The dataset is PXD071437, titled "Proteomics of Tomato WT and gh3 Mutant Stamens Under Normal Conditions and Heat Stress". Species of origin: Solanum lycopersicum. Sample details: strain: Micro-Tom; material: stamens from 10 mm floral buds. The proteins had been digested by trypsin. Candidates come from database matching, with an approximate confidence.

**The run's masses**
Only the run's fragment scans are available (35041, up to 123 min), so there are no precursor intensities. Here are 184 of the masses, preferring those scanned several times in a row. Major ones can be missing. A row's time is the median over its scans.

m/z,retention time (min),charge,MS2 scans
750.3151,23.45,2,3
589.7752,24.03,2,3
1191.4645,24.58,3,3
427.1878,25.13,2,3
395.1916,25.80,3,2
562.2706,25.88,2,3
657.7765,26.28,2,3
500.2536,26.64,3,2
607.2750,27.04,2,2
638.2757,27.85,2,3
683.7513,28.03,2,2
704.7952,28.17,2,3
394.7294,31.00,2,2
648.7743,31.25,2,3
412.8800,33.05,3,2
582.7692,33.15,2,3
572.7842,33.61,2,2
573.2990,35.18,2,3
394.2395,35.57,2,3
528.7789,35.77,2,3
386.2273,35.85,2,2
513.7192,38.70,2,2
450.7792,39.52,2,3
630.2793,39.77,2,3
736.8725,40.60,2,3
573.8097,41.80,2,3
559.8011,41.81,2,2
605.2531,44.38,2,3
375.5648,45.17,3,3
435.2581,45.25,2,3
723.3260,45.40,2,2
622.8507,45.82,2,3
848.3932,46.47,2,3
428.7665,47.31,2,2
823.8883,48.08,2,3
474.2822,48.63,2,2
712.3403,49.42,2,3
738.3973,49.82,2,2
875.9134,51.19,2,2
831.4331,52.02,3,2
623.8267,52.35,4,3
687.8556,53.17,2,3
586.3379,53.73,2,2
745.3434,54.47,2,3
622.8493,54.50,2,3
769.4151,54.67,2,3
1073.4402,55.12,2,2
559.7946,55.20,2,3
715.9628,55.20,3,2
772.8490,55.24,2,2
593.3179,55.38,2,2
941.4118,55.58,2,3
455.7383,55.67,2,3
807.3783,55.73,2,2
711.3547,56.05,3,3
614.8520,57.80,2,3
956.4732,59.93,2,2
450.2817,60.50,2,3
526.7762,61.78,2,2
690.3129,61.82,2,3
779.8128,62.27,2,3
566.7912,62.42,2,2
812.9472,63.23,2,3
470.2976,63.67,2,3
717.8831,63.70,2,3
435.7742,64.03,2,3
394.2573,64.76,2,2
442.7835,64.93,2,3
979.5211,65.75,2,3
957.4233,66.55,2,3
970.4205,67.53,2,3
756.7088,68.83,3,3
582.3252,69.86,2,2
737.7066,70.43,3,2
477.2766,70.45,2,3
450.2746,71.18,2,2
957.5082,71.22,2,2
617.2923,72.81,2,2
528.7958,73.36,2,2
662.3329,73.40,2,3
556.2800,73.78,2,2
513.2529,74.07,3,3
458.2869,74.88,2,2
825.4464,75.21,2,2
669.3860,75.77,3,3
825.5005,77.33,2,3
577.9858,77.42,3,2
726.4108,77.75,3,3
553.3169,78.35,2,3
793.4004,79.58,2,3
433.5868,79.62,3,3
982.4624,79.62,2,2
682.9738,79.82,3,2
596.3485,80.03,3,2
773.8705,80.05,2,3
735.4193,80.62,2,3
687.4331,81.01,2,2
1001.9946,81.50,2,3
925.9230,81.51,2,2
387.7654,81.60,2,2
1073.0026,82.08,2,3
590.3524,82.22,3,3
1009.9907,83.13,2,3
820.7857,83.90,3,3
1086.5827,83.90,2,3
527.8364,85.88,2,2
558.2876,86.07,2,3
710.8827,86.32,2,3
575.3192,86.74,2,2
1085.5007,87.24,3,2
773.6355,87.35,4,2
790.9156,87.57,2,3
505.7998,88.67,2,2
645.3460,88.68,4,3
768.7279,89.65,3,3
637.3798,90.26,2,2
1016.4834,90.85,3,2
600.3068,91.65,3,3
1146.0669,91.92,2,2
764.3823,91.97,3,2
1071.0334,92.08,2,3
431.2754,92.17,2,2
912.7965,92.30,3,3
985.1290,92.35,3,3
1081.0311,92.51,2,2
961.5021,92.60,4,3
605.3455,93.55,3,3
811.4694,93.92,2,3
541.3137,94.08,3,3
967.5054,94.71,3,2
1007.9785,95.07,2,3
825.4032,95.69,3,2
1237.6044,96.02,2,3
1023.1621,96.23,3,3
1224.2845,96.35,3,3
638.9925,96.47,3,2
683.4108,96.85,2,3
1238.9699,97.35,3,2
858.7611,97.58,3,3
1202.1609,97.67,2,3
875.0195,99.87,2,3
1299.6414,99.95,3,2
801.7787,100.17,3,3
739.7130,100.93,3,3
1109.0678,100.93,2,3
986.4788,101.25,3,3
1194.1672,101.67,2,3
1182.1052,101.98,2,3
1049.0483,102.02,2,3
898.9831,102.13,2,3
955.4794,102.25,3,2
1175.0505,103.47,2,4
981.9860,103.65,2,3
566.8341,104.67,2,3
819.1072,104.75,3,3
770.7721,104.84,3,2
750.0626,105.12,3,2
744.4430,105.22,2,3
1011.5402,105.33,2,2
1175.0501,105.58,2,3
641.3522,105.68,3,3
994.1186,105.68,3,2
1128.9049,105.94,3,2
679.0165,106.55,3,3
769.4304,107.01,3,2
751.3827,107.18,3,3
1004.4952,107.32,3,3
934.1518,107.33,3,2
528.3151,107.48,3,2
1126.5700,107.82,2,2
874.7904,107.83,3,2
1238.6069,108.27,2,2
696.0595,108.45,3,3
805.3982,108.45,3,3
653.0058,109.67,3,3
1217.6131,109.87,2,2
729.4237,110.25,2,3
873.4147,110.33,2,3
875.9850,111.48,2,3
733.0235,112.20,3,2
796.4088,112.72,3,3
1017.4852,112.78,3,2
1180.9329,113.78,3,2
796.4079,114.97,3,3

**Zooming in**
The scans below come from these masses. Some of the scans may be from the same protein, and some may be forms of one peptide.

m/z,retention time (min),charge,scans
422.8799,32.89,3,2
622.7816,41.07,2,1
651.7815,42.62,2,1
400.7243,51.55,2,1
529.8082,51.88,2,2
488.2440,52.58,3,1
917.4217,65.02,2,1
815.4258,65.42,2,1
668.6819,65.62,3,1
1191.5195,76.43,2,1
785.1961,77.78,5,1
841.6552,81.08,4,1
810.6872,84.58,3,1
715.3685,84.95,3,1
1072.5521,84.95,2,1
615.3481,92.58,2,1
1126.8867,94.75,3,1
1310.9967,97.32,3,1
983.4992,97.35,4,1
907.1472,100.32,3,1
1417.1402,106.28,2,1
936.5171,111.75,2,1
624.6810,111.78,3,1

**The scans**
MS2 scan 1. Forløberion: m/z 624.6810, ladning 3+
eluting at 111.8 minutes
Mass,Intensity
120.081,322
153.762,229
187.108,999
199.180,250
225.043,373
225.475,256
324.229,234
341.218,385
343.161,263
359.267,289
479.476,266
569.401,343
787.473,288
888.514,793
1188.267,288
Sequences that fit:
1) DVQWLQTITSMPILVK [probable, 90%]
From: (S)-2-hydroxy-acid oxidase (A0A3Q7IAC1)
What each peak is: y3 = 359.27 | y5 = 569.40 | y7 = 787.47 | y8 = 888.51 | b3 = 343.16 | a2 = 187.11 | PIL internal = 324.23

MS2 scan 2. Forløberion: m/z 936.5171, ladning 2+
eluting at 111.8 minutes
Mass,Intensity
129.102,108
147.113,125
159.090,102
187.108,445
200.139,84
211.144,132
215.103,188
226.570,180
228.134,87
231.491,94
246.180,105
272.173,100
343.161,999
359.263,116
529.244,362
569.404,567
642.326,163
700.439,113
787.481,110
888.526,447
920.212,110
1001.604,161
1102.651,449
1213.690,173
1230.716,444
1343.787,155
Same neutral mass as scan 1, at another charge and at about the same time. Recurring here: that scan's b3, y3, y5, y7 and y8.
Sequences that fit:
1) DVQWLQTITSMPILVK [confident, 99%]
From: (S)-2-hydroxy-acid oxidase (A0A3Q7IAC1)
What each peak is: y1 = 147.11 | y2 = 246.18 | y3 = 359.26 | y5 = 569.40 | y6 = 700.44 | y7 = 787.48 | y8 = 888.53 | y9 = 1001.60 | y10 = 1102.65 | y11 = 1230.72 | y12 = 1343.79 | b2 = 215.10 | b3 = 343.16 | b4 = 529.24 | b5 = 642.33 | y1-18 = 129.10 | y11-17 = 1213.69 | a2 = 187.11 | VQ-28 internal = 200.14 | PI internal = 211.14 | VQ internal = 228.13 | immonium W = 159.09

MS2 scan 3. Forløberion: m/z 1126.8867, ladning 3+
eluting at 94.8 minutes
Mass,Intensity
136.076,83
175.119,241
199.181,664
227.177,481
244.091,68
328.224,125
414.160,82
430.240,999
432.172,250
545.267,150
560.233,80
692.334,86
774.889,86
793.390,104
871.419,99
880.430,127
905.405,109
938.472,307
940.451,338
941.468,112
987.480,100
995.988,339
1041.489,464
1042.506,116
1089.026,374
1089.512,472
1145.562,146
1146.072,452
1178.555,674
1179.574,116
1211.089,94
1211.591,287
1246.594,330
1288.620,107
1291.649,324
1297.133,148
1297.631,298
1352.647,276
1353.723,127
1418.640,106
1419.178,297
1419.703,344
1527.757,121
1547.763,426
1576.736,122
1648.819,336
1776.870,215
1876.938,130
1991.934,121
Sequences that fit:
1) LITGSADQTAMLWDVQTGAQLHTFTFDSPAR [confident, 99%]
From: Eukaryotic translation initiation factor 3 subunit I (LOC101262979, A0A3Q7JK86)
What each peak is: y1 = 175.12 | y4 = 430.24 | y5 = 545.27 | y6 = 692.33 | y7 = 793.39 | y8 = 940.45 | y9 = 1041.49 | y10 = 1178.56 | y11 = 1291.65 | y12 = 1419.70 | y14 = 1547.76 | y15 = 1648.82 | y16 = 1776.87 | y17^2 = 938.47 | y18^2 = 995.99 | y19^2 = 1089.03 | y20^2 = 1145.56 | y21^2 = 1211.09 | y22^2 = 1246.59 | y23^2 = 1297.13 | y29^2 = 1576.74 | b2 = 227.18 | b3 = 328.22 | b11 = 1089.51 | y16-17^2 = 880.43 | y18-17^2 = 987.48 | y23-17^2 = 1288.62 | y24-17^2 = 1352.65 | b10-17 = 941.47 | b23-17^2 = 1211.59 | a2 = 199.18 | DQ internal = 244.09 | y23^2+i = 1297.63

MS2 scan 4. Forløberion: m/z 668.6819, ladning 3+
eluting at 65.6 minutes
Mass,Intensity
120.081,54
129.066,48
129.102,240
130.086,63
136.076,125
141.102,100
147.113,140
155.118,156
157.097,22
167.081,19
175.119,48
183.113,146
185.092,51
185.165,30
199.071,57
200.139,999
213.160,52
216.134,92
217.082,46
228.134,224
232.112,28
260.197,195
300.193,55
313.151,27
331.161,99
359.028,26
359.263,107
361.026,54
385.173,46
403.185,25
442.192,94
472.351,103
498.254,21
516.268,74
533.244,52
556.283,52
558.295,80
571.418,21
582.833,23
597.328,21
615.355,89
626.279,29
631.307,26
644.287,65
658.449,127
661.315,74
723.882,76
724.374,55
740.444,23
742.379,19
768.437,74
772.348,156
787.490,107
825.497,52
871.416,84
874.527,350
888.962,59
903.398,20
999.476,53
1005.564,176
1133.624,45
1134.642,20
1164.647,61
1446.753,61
Sequences that fit:
1) NISKDPSEQMSESVLVLK [confident, 99%]
From: Eukaryotic translation initiation factor 3 subunit I (LOC101262979, A0A3Q7JK86)
What each peak is: y1 = 147.11 | y2 = 260.20 | y3 = 359.26 | y4 = 472.35 | y5 = 571.42 | y6 = 658.45 | y7 = 787.49 | y8 = 874.53 | y9 = 1005.56 | y10 = 1133.62 | y13 = 1446.75 | y13^2 = 723.88 | y16^2 = 888.96 | b2 = 228.13 | b5 = 558.30 | b7 = 742.38 | b8 = 871.42 | b9 = 999.48 | y1-18 = 129.10 | y1-17 = 130.09 | a2 = 200.14 | PS-28 internal = 157.10 | PS-18 internal = 167.08 | PS internal = 185.09 | VL-28 internal = 185.17 | SE-18 internal = 199.07 | VL internal = 213.16 | SK internal = 216.13 | SE internal = 217.08 | SVL internal = 300.19 | SKD-18 internal = 313.15 | SKD internal = 331.16 | SESV internal = 403.19 | PSEQ internal = 442.19

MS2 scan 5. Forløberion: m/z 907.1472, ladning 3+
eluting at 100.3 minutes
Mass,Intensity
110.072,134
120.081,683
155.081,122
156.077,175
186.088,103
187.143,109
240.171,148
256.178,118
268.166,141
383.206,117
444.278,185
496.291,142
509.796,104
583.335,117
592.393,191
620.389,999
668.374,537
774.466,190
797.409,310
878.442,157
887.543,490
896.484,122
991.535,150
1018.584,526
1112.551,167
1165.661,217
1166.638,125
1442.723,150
Sequences that fit: no confident match

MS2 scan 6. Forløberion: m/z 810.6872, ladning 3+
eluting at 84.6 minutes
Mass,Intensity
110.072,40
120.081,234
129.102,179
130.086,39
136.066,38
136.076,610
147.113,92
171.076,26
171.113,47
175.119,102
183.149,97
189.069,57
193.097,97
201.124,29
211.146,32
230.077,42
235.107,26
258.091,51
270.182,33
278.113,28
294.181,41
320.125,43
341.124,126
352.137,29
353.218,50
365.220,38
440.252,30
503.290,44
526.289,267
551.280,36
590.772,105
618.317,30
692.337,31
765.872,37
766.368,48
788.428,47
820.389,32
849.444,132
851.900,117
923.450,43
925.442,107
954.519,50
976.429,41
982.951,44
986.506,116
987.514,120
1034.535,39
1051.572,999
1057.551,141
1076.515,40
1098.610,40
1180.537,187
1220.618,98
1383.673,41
Sequences that fit:
1) MGYNDFGDFYYAHGQLGEAFK [confident, 99%]
From: PCI domain-containing protein (LOC101259078, A0A3Q7F4Q2)
What each peak is: y1 = 147.11 | y2 = 294.18 | y3 = 365.22 | y5 = 551.28 | y8 = 849.44 | y9 = 986.51 | y10 = 1057.55 | y11 = 1220.62 | y12 = 1383.67 | y12^2 = 692.34 | y13^2 = 765.87 | y15^2 = 851.90 | y16^2 = 925.44 | y17^2 = 982.95 | b2 = 189.07 | b3 = 352.14 | y1-18 = 129.10 | y1-17 = 130.09 | DFG internal = 320.13 | immonium H = 110.07 | immonium F = 120.08 | immonium Y = 136.08 | y13^2+i = 766.37 | y9+i = 987.51

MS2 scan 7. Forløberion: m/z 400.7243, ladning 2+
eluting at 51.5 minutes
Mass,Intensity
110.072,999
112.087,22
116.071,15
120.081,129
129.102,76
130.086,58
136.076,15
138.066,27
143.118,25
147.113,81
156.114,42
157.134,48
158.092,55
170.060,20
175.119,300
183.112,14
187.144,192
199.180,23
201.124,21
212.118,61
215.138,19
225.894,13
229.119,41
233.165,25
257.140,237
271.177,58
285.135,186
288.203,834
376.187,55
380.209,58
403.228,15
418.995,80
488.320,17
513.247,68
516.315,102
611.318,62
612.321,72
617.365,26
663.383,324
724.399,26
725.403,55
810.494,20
Sequences that fit: none found

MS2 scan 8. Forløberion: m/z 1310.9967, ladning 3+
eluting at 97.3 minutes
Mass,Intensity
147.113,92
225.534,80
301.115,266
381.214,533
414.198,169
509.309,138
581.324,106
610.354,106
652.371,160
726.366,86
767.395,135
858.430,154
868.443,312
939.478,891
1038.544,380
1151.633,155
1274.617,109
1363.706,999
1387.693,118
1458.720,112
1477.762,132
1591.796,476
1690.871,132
Sequences that fit:
1) GPIQLTGQSNYDLAGQAIGQDLVNNPDLVATDATVSFK [probable, 90%]
From: Acidic 27 kDa endochitinase (CHI17, Q05540)
What each peak is: y1 = 147.11 | y3 = 381.21 | y5 = 581.32 | y6 = 652.37 | y7 = 767.40 | y8 = 868.44 | y9 = 939.48 | y10 = 1038.54 | y11 = 1151.63 | y13 = 1363.71 | y14 = 1477.76 | y15 = 1591.80 | y16 = 1690.87 | b5 = 509.31 | b6 = 610.35 | b12 = 1274.62 | b13 = 1387.69 | b14 = 1458.72 | GQD internal = 301.12 | IGQD internal = 414.20

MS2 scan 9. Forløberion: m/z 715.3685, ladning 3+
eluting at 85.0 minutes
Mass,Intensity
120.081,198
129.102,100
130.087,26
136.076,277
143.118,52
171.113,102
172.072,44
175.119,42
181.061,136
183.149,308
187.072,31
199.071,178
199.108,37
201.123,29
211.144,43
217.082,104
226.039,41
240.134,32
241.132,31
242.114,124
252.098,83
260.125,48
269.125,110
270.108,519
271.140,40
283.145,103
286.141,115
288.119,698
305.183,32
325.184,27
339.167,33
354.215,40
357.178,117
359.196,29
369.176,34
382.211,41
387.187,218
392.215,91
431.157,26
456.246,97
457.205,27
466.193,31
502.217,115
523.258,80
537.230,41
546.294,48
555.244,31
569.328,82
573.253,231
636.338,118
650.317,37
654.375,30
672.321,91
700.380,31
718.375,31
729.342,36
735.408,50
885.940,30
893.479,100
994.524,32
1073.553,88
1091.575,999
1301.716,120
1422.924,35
Sequences that fit:
1) [+42.0106]-SSAVDAVGNPIPTSAVLMSASK [confident, 99%]
From: APO domain-containing protein (A0A3Q7HVP1)
What each peak is: y3 = 305.18 | y4 = 392.22 | y5 = 523.26 | y6 = 636.34 | y7 = 735.41 | y9 = 893.48 | y10 = 994.52 | y11 = 1091.58 | y11^2 = 546.29 | y13 = 1301.72 | b2 = 217.08 | b3 = 288.12 | b4 = 387.19 | b5 = 502.22 | b6 = 573.25 | b7 = 672.32 | b8 = 729.34 | y1-18 = 129.10 | y1-17 = 130.09 | y7-17 = 718.38 | b2-18 = 199.07 | b3-18 = 270.11 | b4-18 = 369.18 | b6-18 = 555.24 | a3 = 260.13 | a4 = 359.20 | AV-28 internal = 143.12 | AV internal = 171.11 | GN internal = 172.07 | PI-28 internal = 183.15 | DA internal = 187.07 | PT internal = 199.11 | PI internal = 211.14 | GNP internal = 269.13 | VGN internal = 271.14 | AVD internal = 286.14 | AVDA internal = 357.18 | GNPI internal = 382.21 | PTSAV internal = 456.25 | PTSAVL internal = 569.33

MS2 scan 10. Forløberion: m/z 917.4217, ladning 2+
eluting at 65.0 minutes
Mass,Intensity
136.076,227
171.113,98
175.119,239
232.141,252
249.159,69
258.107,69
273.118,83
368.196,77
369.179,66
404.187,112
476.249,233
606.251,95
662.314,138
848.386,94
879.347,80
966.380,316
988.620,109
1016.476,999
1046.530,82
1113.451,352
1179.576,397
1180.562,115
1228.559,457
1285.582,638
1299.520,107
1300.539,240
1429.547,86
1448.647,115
Sequences that fit:
1) LGTNYGPDPAWADSVDR [confident, 99%]
From: PCI domain-containing protein (LOC101259078, A0A3Q7F4Q2)
What each peak is: y1 = 175.12 | y4 = 476.25 | y6 = 662.31 | y7 = 848.39 | y9 = 1016.48 | y11 = 1228.56 | y12 = 1285.58 | y13 = 1448.65 | b2 = 171.11 | y2-17 = 273.12 | b4-18 = 368.20 | b4-17 = 369.18 | immonium Y = 136.08

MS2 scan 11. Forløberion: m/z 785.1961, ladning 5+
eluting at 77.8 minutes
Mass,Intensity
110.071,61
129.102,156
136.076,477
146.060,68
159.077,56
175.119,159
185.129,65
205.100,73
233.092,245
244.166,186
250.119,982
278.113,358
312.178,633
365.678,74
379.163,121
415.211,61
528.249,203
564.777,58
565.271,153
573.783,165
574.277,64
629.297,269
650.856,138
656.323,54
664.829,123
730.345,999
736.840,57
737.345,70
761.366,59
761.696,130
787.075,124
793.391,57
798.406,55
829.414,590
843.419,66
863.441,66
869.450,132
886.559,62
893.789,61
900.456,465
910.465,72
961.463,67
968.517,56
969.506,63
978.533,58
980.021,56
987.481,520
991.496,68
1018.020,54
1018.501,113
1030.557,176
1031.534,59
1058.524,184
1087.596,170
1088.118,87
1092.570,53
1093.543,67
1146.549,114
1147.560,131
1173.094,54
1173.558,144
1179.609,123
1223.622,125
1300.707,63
Sequences that fit:
1) NYTTERPVNAVTMSPLLNHVVLGGGQDASAVTTTDHR [confident, 99%]
From: Eukaryotic translation initiation factor 3 subunit I (LOC101262979, A0A3Q7JK86)
What each peak is: y1 = 175.12 | y2 = 312.18 | y4 = 528.25 | y5 = 629.30 | y6 = 730.35 | y6^2 = 365.68 | y7 = 829.41 | y7^2 = 415.21 | y8 = 900.46 | y9 = 987.48 | y10 = 1058.52 | y11 = 1173.56 | y15^2 = 736.84 | y16^2 = 793.39 | y20^2 = 1018.02 | y23^2 = 1179.61 | b2 = 278.11 | b3 = 379.16 | b8 = 961.46 | b10 = 1146.55 | b10^2 = 573.78 | y3-18^2 = 205.10 | b10-18^2 = 564.78 | b10-17^2 = 565.27 | b12-18^2 = 664.83 | a2 = 250.12 | AS internal = 159.08 | immonium H = 110.07 | immonium Y = 136.08 | y15^2+i = 737.35 | b10+i = 1147.56

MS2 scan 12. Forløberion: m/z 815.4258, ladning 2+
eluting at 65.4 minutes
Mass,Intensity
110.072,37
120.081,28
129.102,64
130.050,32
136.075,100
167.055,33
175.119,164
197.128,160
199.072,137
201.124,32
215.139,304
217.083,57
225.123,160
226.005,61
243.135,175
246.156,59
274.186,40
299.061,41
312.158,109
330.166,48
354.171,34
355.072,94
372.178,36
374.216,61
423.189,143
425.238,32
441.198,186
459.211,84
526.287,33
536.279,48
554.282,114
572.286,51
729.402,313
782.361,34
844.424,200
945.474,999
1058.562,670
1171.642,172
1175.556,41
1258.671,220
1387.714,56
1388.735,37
Sequences that fit:
1) ELESLITDNQIQAR [confident, 99%]
From: PCI domain-containing protein (LOC101259078, A0A3Q7F4Q2)
What each peak is: y1 = 175.12 | y2 = 246.16 | y3 = 374.22 | y6 = 729.40 | y7 = 844.42 | y8 = 945.47 | y9 = 1058.56 | y10 = 1171.64 | y11 = 1258.67 | y12 = 1387.71 | b2 = 243.14 | b3 = 372.18 | b4 = 459.21 | b5 = 572.29 | b2-18 = 225.12 | b3-18 = 354.17 | b4-18 = 441.20 | b5-18 = 554.28 | a2 = 215.14 | ES-18 internal = 199.07 | SL internal = 201.12 | ES internal = 217.08 | LES-18 internal = 312.16 | LES internal = 330.17

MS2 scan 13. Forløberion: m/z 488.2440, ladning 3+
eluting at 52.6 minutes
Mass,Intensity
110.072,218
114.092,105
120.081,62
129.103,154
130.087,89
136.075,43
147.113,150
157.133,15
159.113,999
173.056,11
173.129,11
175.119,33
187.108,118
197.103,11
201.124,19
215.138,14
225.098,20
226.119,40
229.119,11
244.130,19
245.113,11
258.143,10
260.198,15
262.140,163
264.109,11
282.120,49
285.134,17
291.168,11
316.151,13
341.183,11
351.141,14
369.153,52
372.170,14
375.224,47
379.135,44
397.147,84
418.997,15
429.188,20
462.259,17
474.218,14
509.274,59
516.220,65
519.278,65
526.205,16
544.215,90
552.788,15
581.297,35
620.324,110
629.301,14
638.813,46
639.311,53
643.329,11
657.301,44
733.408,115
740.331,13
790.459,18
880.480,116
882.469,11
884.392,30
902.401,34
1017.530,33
Sequences that fit:
1) SVDGSHFITGSLDK [confident, 99%]
From: Eukaryotic translation initiation factor 3 subunit I (LOC101262979, A0A3Q7JK86)
What each peak is: y1 = 147.11 | y2 = 262.14 | y3 = 375.22 | y4 = 462.26 | y5 = 519.28 | y6 = 620.32 | y7 = 733.41 | y8 = 880.48 | y9 = 1017.53 | y9^2 = 509.27 | y10^2 = 552.79 | y11^2 = 581.30 | y12^2 = 638.81 | b2 = 187.11 | y1-18 = 129.10 | y1-17 = 130.09 | y2-18 = 244.13 | y2-17 = 245.11 | a2 = 159.11 | DG internal = 173.06 | SL-28 internal = 173.13 | SH-28 internal = 197.10 | SL internal = 201.12 | IT internal = 215.14 | SH internal = 225.10 | LD internal = 229.12 | GSL internal = 258.14 | GSH-18 internal = 264.11 | GSH internal = 282.12 | HF internal = 285.13 | SLD internal = 316.15 | SHF internal = 372.17 | DGSH internal = 397.15 | GSHF internal = 429.19 | immonium H = 110.07 | immonium F = 120.08 | y12^2+i = 639.31

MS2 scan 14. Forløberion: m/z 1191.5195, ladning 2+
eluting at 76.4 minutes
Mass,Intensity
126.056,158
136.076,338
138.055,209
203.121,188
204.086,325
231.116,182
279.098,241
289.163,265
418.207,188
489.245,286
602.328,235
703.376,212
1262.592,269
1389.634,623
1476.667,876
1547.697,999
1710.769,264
Sequences that fit:
1) MVYDYYASGAEDQWTLAENR [confident, 99%]
From: (S)-2-hydroxy-acid oxidase (A0A3Q7IAC1)
What each peak is: y2 = 289.16 | y3 = 418.21 | y4 = 489.25 | y5 = 602.33 | y6 = 703.38 | y12 = 1389.63 | y13 = 1476.67 | y14 = 1547.70 | y15 = 1710.77 | b2 = 231.12 | a2 = 203.12 | YD internal = 279.10 | immonium Y = 136.08

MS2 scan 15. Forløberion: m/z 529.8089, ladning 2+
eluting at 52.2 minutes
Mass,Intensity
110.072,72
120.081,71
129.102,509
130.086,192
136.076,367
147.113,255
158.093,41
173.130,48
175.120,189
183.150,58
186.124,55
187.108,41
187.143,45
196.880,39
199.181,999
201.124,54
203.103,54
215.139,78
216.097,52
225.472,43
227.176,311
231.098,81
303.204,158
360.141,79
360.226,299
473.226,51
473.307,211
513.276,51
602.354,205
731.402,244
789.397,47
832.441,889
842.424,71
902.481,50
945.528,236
Sequences that fit:
1) ILTEEIGGVK [confident, 99%]
From: Eukaryotic translation initiation factor 3 subunit I (LOC101262979, A0A3Q7JK86)
What each peak is: y1 = 147.11 | y3 = 303.20 | y4 = 360.23 | y5 = 473.31 | y6 = 602.35 | y7 = 731.40 | y8 = 832.44 | y9 = 945.53 | b2 = 227.18 | y1-18 = 129.10 | y1-17 = 130.09 | a2 = 199.18 | LT-28 internal = 187.14 | TE-28 internal = 203.10 | LT internal = 215.14 | TE internal = 231.10 | TEE internal = 360.14 | LTEE internal = 473.23

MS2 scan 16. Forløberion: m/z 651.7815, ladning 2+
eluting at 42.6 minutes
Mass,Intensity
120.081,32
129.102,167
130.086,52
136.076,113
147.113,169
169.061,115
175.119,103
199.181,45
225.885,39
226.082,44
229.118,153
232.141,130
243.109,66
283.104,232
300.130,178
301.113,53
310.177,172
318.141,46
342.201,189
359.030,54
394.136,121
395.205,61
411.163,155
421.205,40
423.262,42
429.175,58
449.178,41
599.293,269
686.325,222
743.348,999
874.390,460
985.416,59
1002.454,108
Sequences that fit:
1) EGNQMGSGFYGR [confident, 99%]
From: Acidic 27 kDa endochitinase (CHI17, Q05540)
What each peak is: y1 = 175.12 | y2 = 232.14 | y3 = 395.21 | y5 = 599.29 | y6 = 686.33 | y7 = 743.35 | y8 = 874.39 | y9 = 1002.45 | b3 = 301.11 | b4 = 429.18 | y9-17 = 985.42 | b2-18 = 169.06 | b3-18 = 283.10 | b4-18 = 411.16 | NQ internal = 243.11 | GNQ internal = 300.13 | immonium F = 120.08 | immonium Y = 136.08

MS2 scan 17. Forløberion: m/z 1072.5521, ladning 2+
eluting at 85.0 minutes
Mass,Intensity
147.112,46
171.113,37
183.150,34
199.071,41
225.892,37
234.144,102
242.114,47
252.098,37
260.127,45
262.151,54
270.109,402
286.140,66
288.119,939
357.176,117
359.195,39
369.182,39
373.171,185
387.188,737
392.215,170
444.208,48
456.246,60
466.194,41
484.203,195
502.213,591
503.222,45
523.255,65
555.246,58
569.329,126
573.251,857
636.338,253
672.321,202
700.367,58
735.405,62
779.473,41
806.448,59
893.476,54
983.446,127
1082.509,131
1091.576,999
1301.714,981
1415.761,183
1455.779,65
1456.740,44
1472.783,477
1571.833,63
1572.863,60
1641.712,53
Same neutral mass as scan 9, in a different charge state and at about the same time. The peaks in common include scan 9's b7, y4, y5, y6, y7, y9, y11 and y13.
Sequences that fit:
1) [+42.0106]-SSAVDAVGNPIPTSAVLMSASK [confident, 99%]
From: APO domain-containing protein (A0A3Q7HVP1)
What each peak is: y1 = 147.11 | y2 = 234.14 | y4 = 392.22 | y5 = 523.26 | y6 = 636.34 | y7 = 735.41 | y8 = 806.45 | y9 = 893.48 | y11 = 1091.58 | y13 = 1301.71 | y14 = 1415.76 | y15 = 1472.78 | y16 = 1571.83 | b3 = 288.12 | b4 = 387.19 | b5 = 502.21 | b6 = 573.25 | b7 = 672.32 | b2-18 = 199.07 | b3-18 = 270.11 | b4-18 = 369.18 | b5-18 = 484.20 | b6-18 = 555.25 | a3 = 260.13 | a4 = 359.20 | AV internal = 171.11 | AVD internal = 286.14 | AVDA internal = 357.18 | SAVD internal = 373.17 | PTSAV internal = 456.25 | PTSAVL internal = 569.33

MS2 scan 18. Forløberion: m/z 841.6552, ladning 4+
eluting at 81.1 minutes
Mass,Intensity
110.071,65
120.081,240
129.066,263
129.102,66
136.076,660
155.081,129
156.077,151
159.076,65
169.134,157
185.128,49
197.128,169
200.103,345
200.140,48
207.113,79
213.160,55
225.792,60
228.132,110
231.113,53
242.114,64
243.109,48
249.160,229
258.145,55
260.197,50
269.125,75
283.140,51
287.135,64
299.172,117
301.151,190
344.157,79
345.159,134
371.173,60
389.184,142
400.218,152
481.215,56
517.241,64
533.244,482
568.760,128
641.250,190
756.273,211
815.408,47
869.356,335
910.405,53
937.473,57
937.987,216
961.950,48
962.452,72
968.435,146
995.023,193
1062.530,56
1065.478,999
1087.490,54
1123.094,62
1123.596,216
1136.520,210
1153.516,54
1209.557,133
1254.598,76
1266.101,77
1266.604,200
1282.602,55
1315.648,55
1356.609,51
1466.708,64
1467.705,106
Sequences that fit: no confident match

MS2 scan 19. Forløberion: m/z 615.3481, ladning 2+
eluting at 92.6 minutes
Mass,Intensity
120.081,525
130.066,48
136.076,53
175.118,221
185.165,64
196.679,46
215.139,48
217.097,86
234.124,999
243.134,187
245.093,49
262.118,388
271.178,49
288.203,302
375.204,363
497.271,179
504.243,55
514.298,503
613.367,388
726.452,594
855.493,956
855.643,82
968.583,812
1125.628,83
Sequences that fit:
1) NFLELVPEIR [confident, 99%]
From: PCI domain-containing protein (LOC101259078, A0A3Q7F4Q2)
What each peak is: y1 = 175.12 | y2 = 288.20 | y4 = 514.30 | y5 = 613.37 | y6 = 726.45 | y7 = 855.49 | y8 = 968.58 | b2 = 262.12 | b3 = 375.20 | b4 = 504.24 | y2-17 = 271.18 | y4-17 = 497.27 | b2-17 = 245.09 | a2 = 234.12 | LE-28 internal = 215.14 | LE internal = 243.13 | immonium F = 120.08

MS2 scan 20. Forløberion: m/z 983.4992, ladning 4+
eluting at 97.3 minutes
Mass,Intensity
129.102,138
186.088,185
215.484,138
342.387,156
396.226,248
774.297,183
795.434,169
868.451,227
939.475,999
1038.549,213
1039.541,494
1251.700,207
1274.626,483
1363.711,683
Same neutral mass as scan 8, at another charge and at about the same time. Shared peaks include that scan's b12, y8, y9, y10 and y13.
Sequences that fit:
1) GPIQLTGQSNYDLAGQAIGQDLVNNPDLVATDATVSFK [possible, 60%]
From: Acidic 27 kDa endochitinase (CHI17, Q05540), if the peptide is right
What each peak is: y8 = 868.45 | y9 = 939.48 | y10 = 1038.55 | y13 = 1363.71 | b4 = 396.23 | b8 = 795.43 | b12 = 1274.63 | y1-18 = 129.10 | GQ internal = 186.09

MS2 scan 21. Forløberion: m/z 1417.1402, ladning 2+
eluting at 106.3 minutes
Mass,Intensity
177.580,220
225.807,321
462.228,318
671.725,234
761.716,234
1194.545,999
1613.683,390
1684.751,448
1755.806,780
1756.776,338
Sequences that fit:
1) GFYTYDAFIAAANSFPGFGTTGDDTAR [possible, 60%]
From: Acidic 27 kDa endochitinase (CHI17, Q05540), if the peptide is right
What each peak is: y4 = 462.23 | y12 = 1194.55 | y17 = 1684.75 | y18 = 1755.81

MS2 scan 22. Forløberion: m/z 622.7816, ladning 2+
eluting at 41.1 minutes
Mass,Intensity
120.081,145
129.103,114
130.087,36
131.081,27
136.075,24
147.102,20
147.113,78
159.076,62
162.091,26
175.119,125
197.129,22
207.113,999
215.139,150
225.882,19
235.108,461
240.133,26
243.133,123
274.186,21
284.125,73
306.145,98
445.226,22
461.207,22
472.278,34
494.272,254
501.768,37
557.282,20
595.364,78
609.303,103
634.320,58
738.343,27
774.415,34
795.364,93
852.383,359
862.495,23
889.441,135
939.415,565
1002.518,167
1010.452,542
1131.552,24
Sequences that fit:
1) SFASGGEDGYVR [confident, 99%]
From: Eukaryotic translation initiation factor 3 subunit I (LOC101262979, A0A3Q7JK86)
What each peak is: y1 = 175.12 | y2 = 274.19 | y4 = 494.27 | y5 = 609.30 | y6 = 738.34 | y7 = 795.36 | y8 = 852.38 | y9 = 939.42 | y10 = 1010.45 | b2 = 235.11 | b3 = 306.15 | y9-18^2 = 461.21 | a2 = 207.11 | AS-28 internal = 131.08 | AS internal = 159.08 | immonium F = 120.08 | immonium Y = 136.08

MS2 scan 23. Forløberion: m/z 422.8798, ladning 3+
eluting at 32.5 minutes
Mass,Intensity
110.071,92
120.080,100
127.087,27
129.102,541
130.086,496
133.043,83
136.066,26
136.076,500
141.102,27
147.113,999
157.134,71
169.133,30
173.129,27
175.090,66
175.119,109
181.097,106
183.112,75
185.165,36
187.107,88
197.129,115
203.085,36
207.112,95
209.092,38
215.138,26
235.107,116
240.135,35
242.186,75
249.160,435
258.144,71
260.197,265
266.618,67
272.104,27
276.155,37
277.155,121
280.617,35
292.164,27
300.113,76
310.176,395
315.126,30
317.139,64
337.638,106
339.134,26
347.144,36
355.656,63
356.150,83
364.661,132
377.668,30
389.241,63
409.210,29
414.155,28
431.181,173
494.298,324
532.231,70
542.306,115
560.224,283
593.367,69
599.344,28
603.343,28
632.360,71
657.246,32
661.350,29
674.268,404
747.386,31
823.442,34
Sequences that fit:
1) C[+57.0215]RNENVAYLK [confident, 99%]
From: APO domain-containing protein (A0A3Q7HVP1)
What each peak is: y1 = 147.11 | y2 = 260.20 | y4 = 494.30 | y5 = 593.37 | b2 = 317.14 | b3 = 431.18 | b4 = 560.22 | b4^2 = 280.62 | b5 = 674.27 | b5^2 = 337.64 | y1-18 = 129.10 | y1-17 = 130.09 | y2-18 = 242.19 | b2-17 = 300.11 | b3-17 = 414.16 | b4-17^2 = 272.10 | b5-17 = 657.25 | a1 = 133.04 | a4 = 532.23 | AY-28 internal = 207.11 | AY internal = 235.11 | YL-28 internal = 249.16 | YL internal = 277.16 | immonium Y = 136.08

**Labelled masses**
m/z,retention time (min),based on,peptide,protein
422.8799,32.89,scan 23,C[+57.0215]RNENVAYLK,APO domain-containing protein (A0A3Q7HVP1)
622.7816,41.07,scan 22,SFASGGEDGYVR,Eukaryotic translation initiation factor 3 subunit I (A0A3Q7JK86)
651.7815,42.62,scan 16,EGNQMGSGFYGR,CHI17
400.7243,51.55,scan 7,unknown,-
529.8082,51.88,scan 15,ILTEEIGGVK,Eukaryotic translation initiation factor 3 subunit I (A0A3Q7JK86)
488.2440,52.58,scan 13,SVDGSHFITGSLDK,Eukaryotic translation initiation factor 3 subunit I (A0A3Q7JK86)
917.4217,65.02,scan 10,LGTNYGPDPAWADSVDR,PCI domain-containing protein (A0A3Q7F4Q2)
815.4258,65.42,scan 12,ELESLITDNQIQAR,PCI domain-containing protein (A0A3Q7F4Q2)
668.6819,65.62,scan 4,NISKDPSEQMSESVLVLK,Eukaryotic translation initiation factor 3 subunit I (A0A3Q7JK86)
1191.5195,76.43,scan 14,MVYDYYASGAEDQWTLAENR,(S)-2-hydroxy-acid oxidase (A0A3Q7IAC1)
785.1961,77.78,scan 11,NYTTERPVNAVTMSPLLNHVVLGGGQDASAVTTTDHR,Eukaryotic translation initiation factor 3 subunit I (A0A3Q7JK86)
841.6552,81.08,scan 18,unknown,-
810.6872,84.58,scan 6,MGYNDFGDFYYAHGQLGEAFK,PCI domain-containing protein (A0A3Q7F4Q2)
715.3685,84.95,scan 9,[+42.0106]-SSAVDAVGNPIPTSAVLMSASK,APO domain-containing protein (A0A3Q7HVP1)
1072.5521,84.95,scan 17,[+42.0106]-SSAVDAVGNPIPTSAVLMSASK,APO domain-containing protein (A0A3Q7HVP1)
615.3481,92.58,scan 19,NFLELVPEIR,PCI domain-containing protein (A0A3Q7F4Q2)
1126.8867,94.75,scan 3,LITGSADQTAMLWDVQTGAQLHTFTFDSPAR,Eukaryotic translation initiation factor 3 subunit I (A0A3Q7JK86)
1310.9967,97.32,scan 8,GPIQLTGQSNYDLAGQAIGQDLVNNPDLVATDATVSFK,CHI17
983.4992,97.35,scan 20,GPIQLTGQSNYDLAGQAIGQDLVNNPDLVATDATVSFK (uncertain),"CHI17, if the peptide is right"
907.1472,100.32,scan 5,unknown,-
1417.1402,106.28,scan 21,GFYTYDAFIAAANSFPGFGTTGDDTAR (uncertain),"CHI17, if the peptide is right"
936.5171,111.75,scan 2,DVQWLQTITSMPILVK,(S)-2-hydroxy-acid oxidase (A0A3Q7IAC1)
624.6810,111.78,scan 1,DVQWLQTITSMPILVK,(S)-2-hydroxy-acid oxidase (A0A3Q7IAC1)

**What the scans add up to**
- Scans 1, 2 and 14: 2 peptides of (S)-2-hydroxy-acid oxidase (A0A3Q7IAC1). These scans cover residues 21-40 and 233-248 of its 770 residues.
- Scans 3, 4, 11, 13, 15 and 22: 6 peptides of Eukaryotic translation initiation factor 3 subunit I (LOC101262979, A0A3Q7JK86). These scans cover residues 67-97, 126-143, 200-213, 228-264, 276-285 and 302-313 of its 326 residues.
- Scans 6, 10, 12 and 19: 4 peptides of PCI domain-containing protein (LOC101259078, A0A3Q7F4Q2). These scans cover residues 96-112, 139-159, 286-295 and 371-384 of its 440 residues.
- Scans 8 and 16: 2 peptides of Acidic 27 kDa endochitinase (CHI17, Q05540). These scans cover residues 105-154 of its 247 residues. Scans 20 and 21 may belong here too.
- Scans 9, 17 and 23: 2 peptides of APO domain-containing protein (A0A3Q7HVP1). These scans cover residues 2-23 and 29-38 of its 522 residues.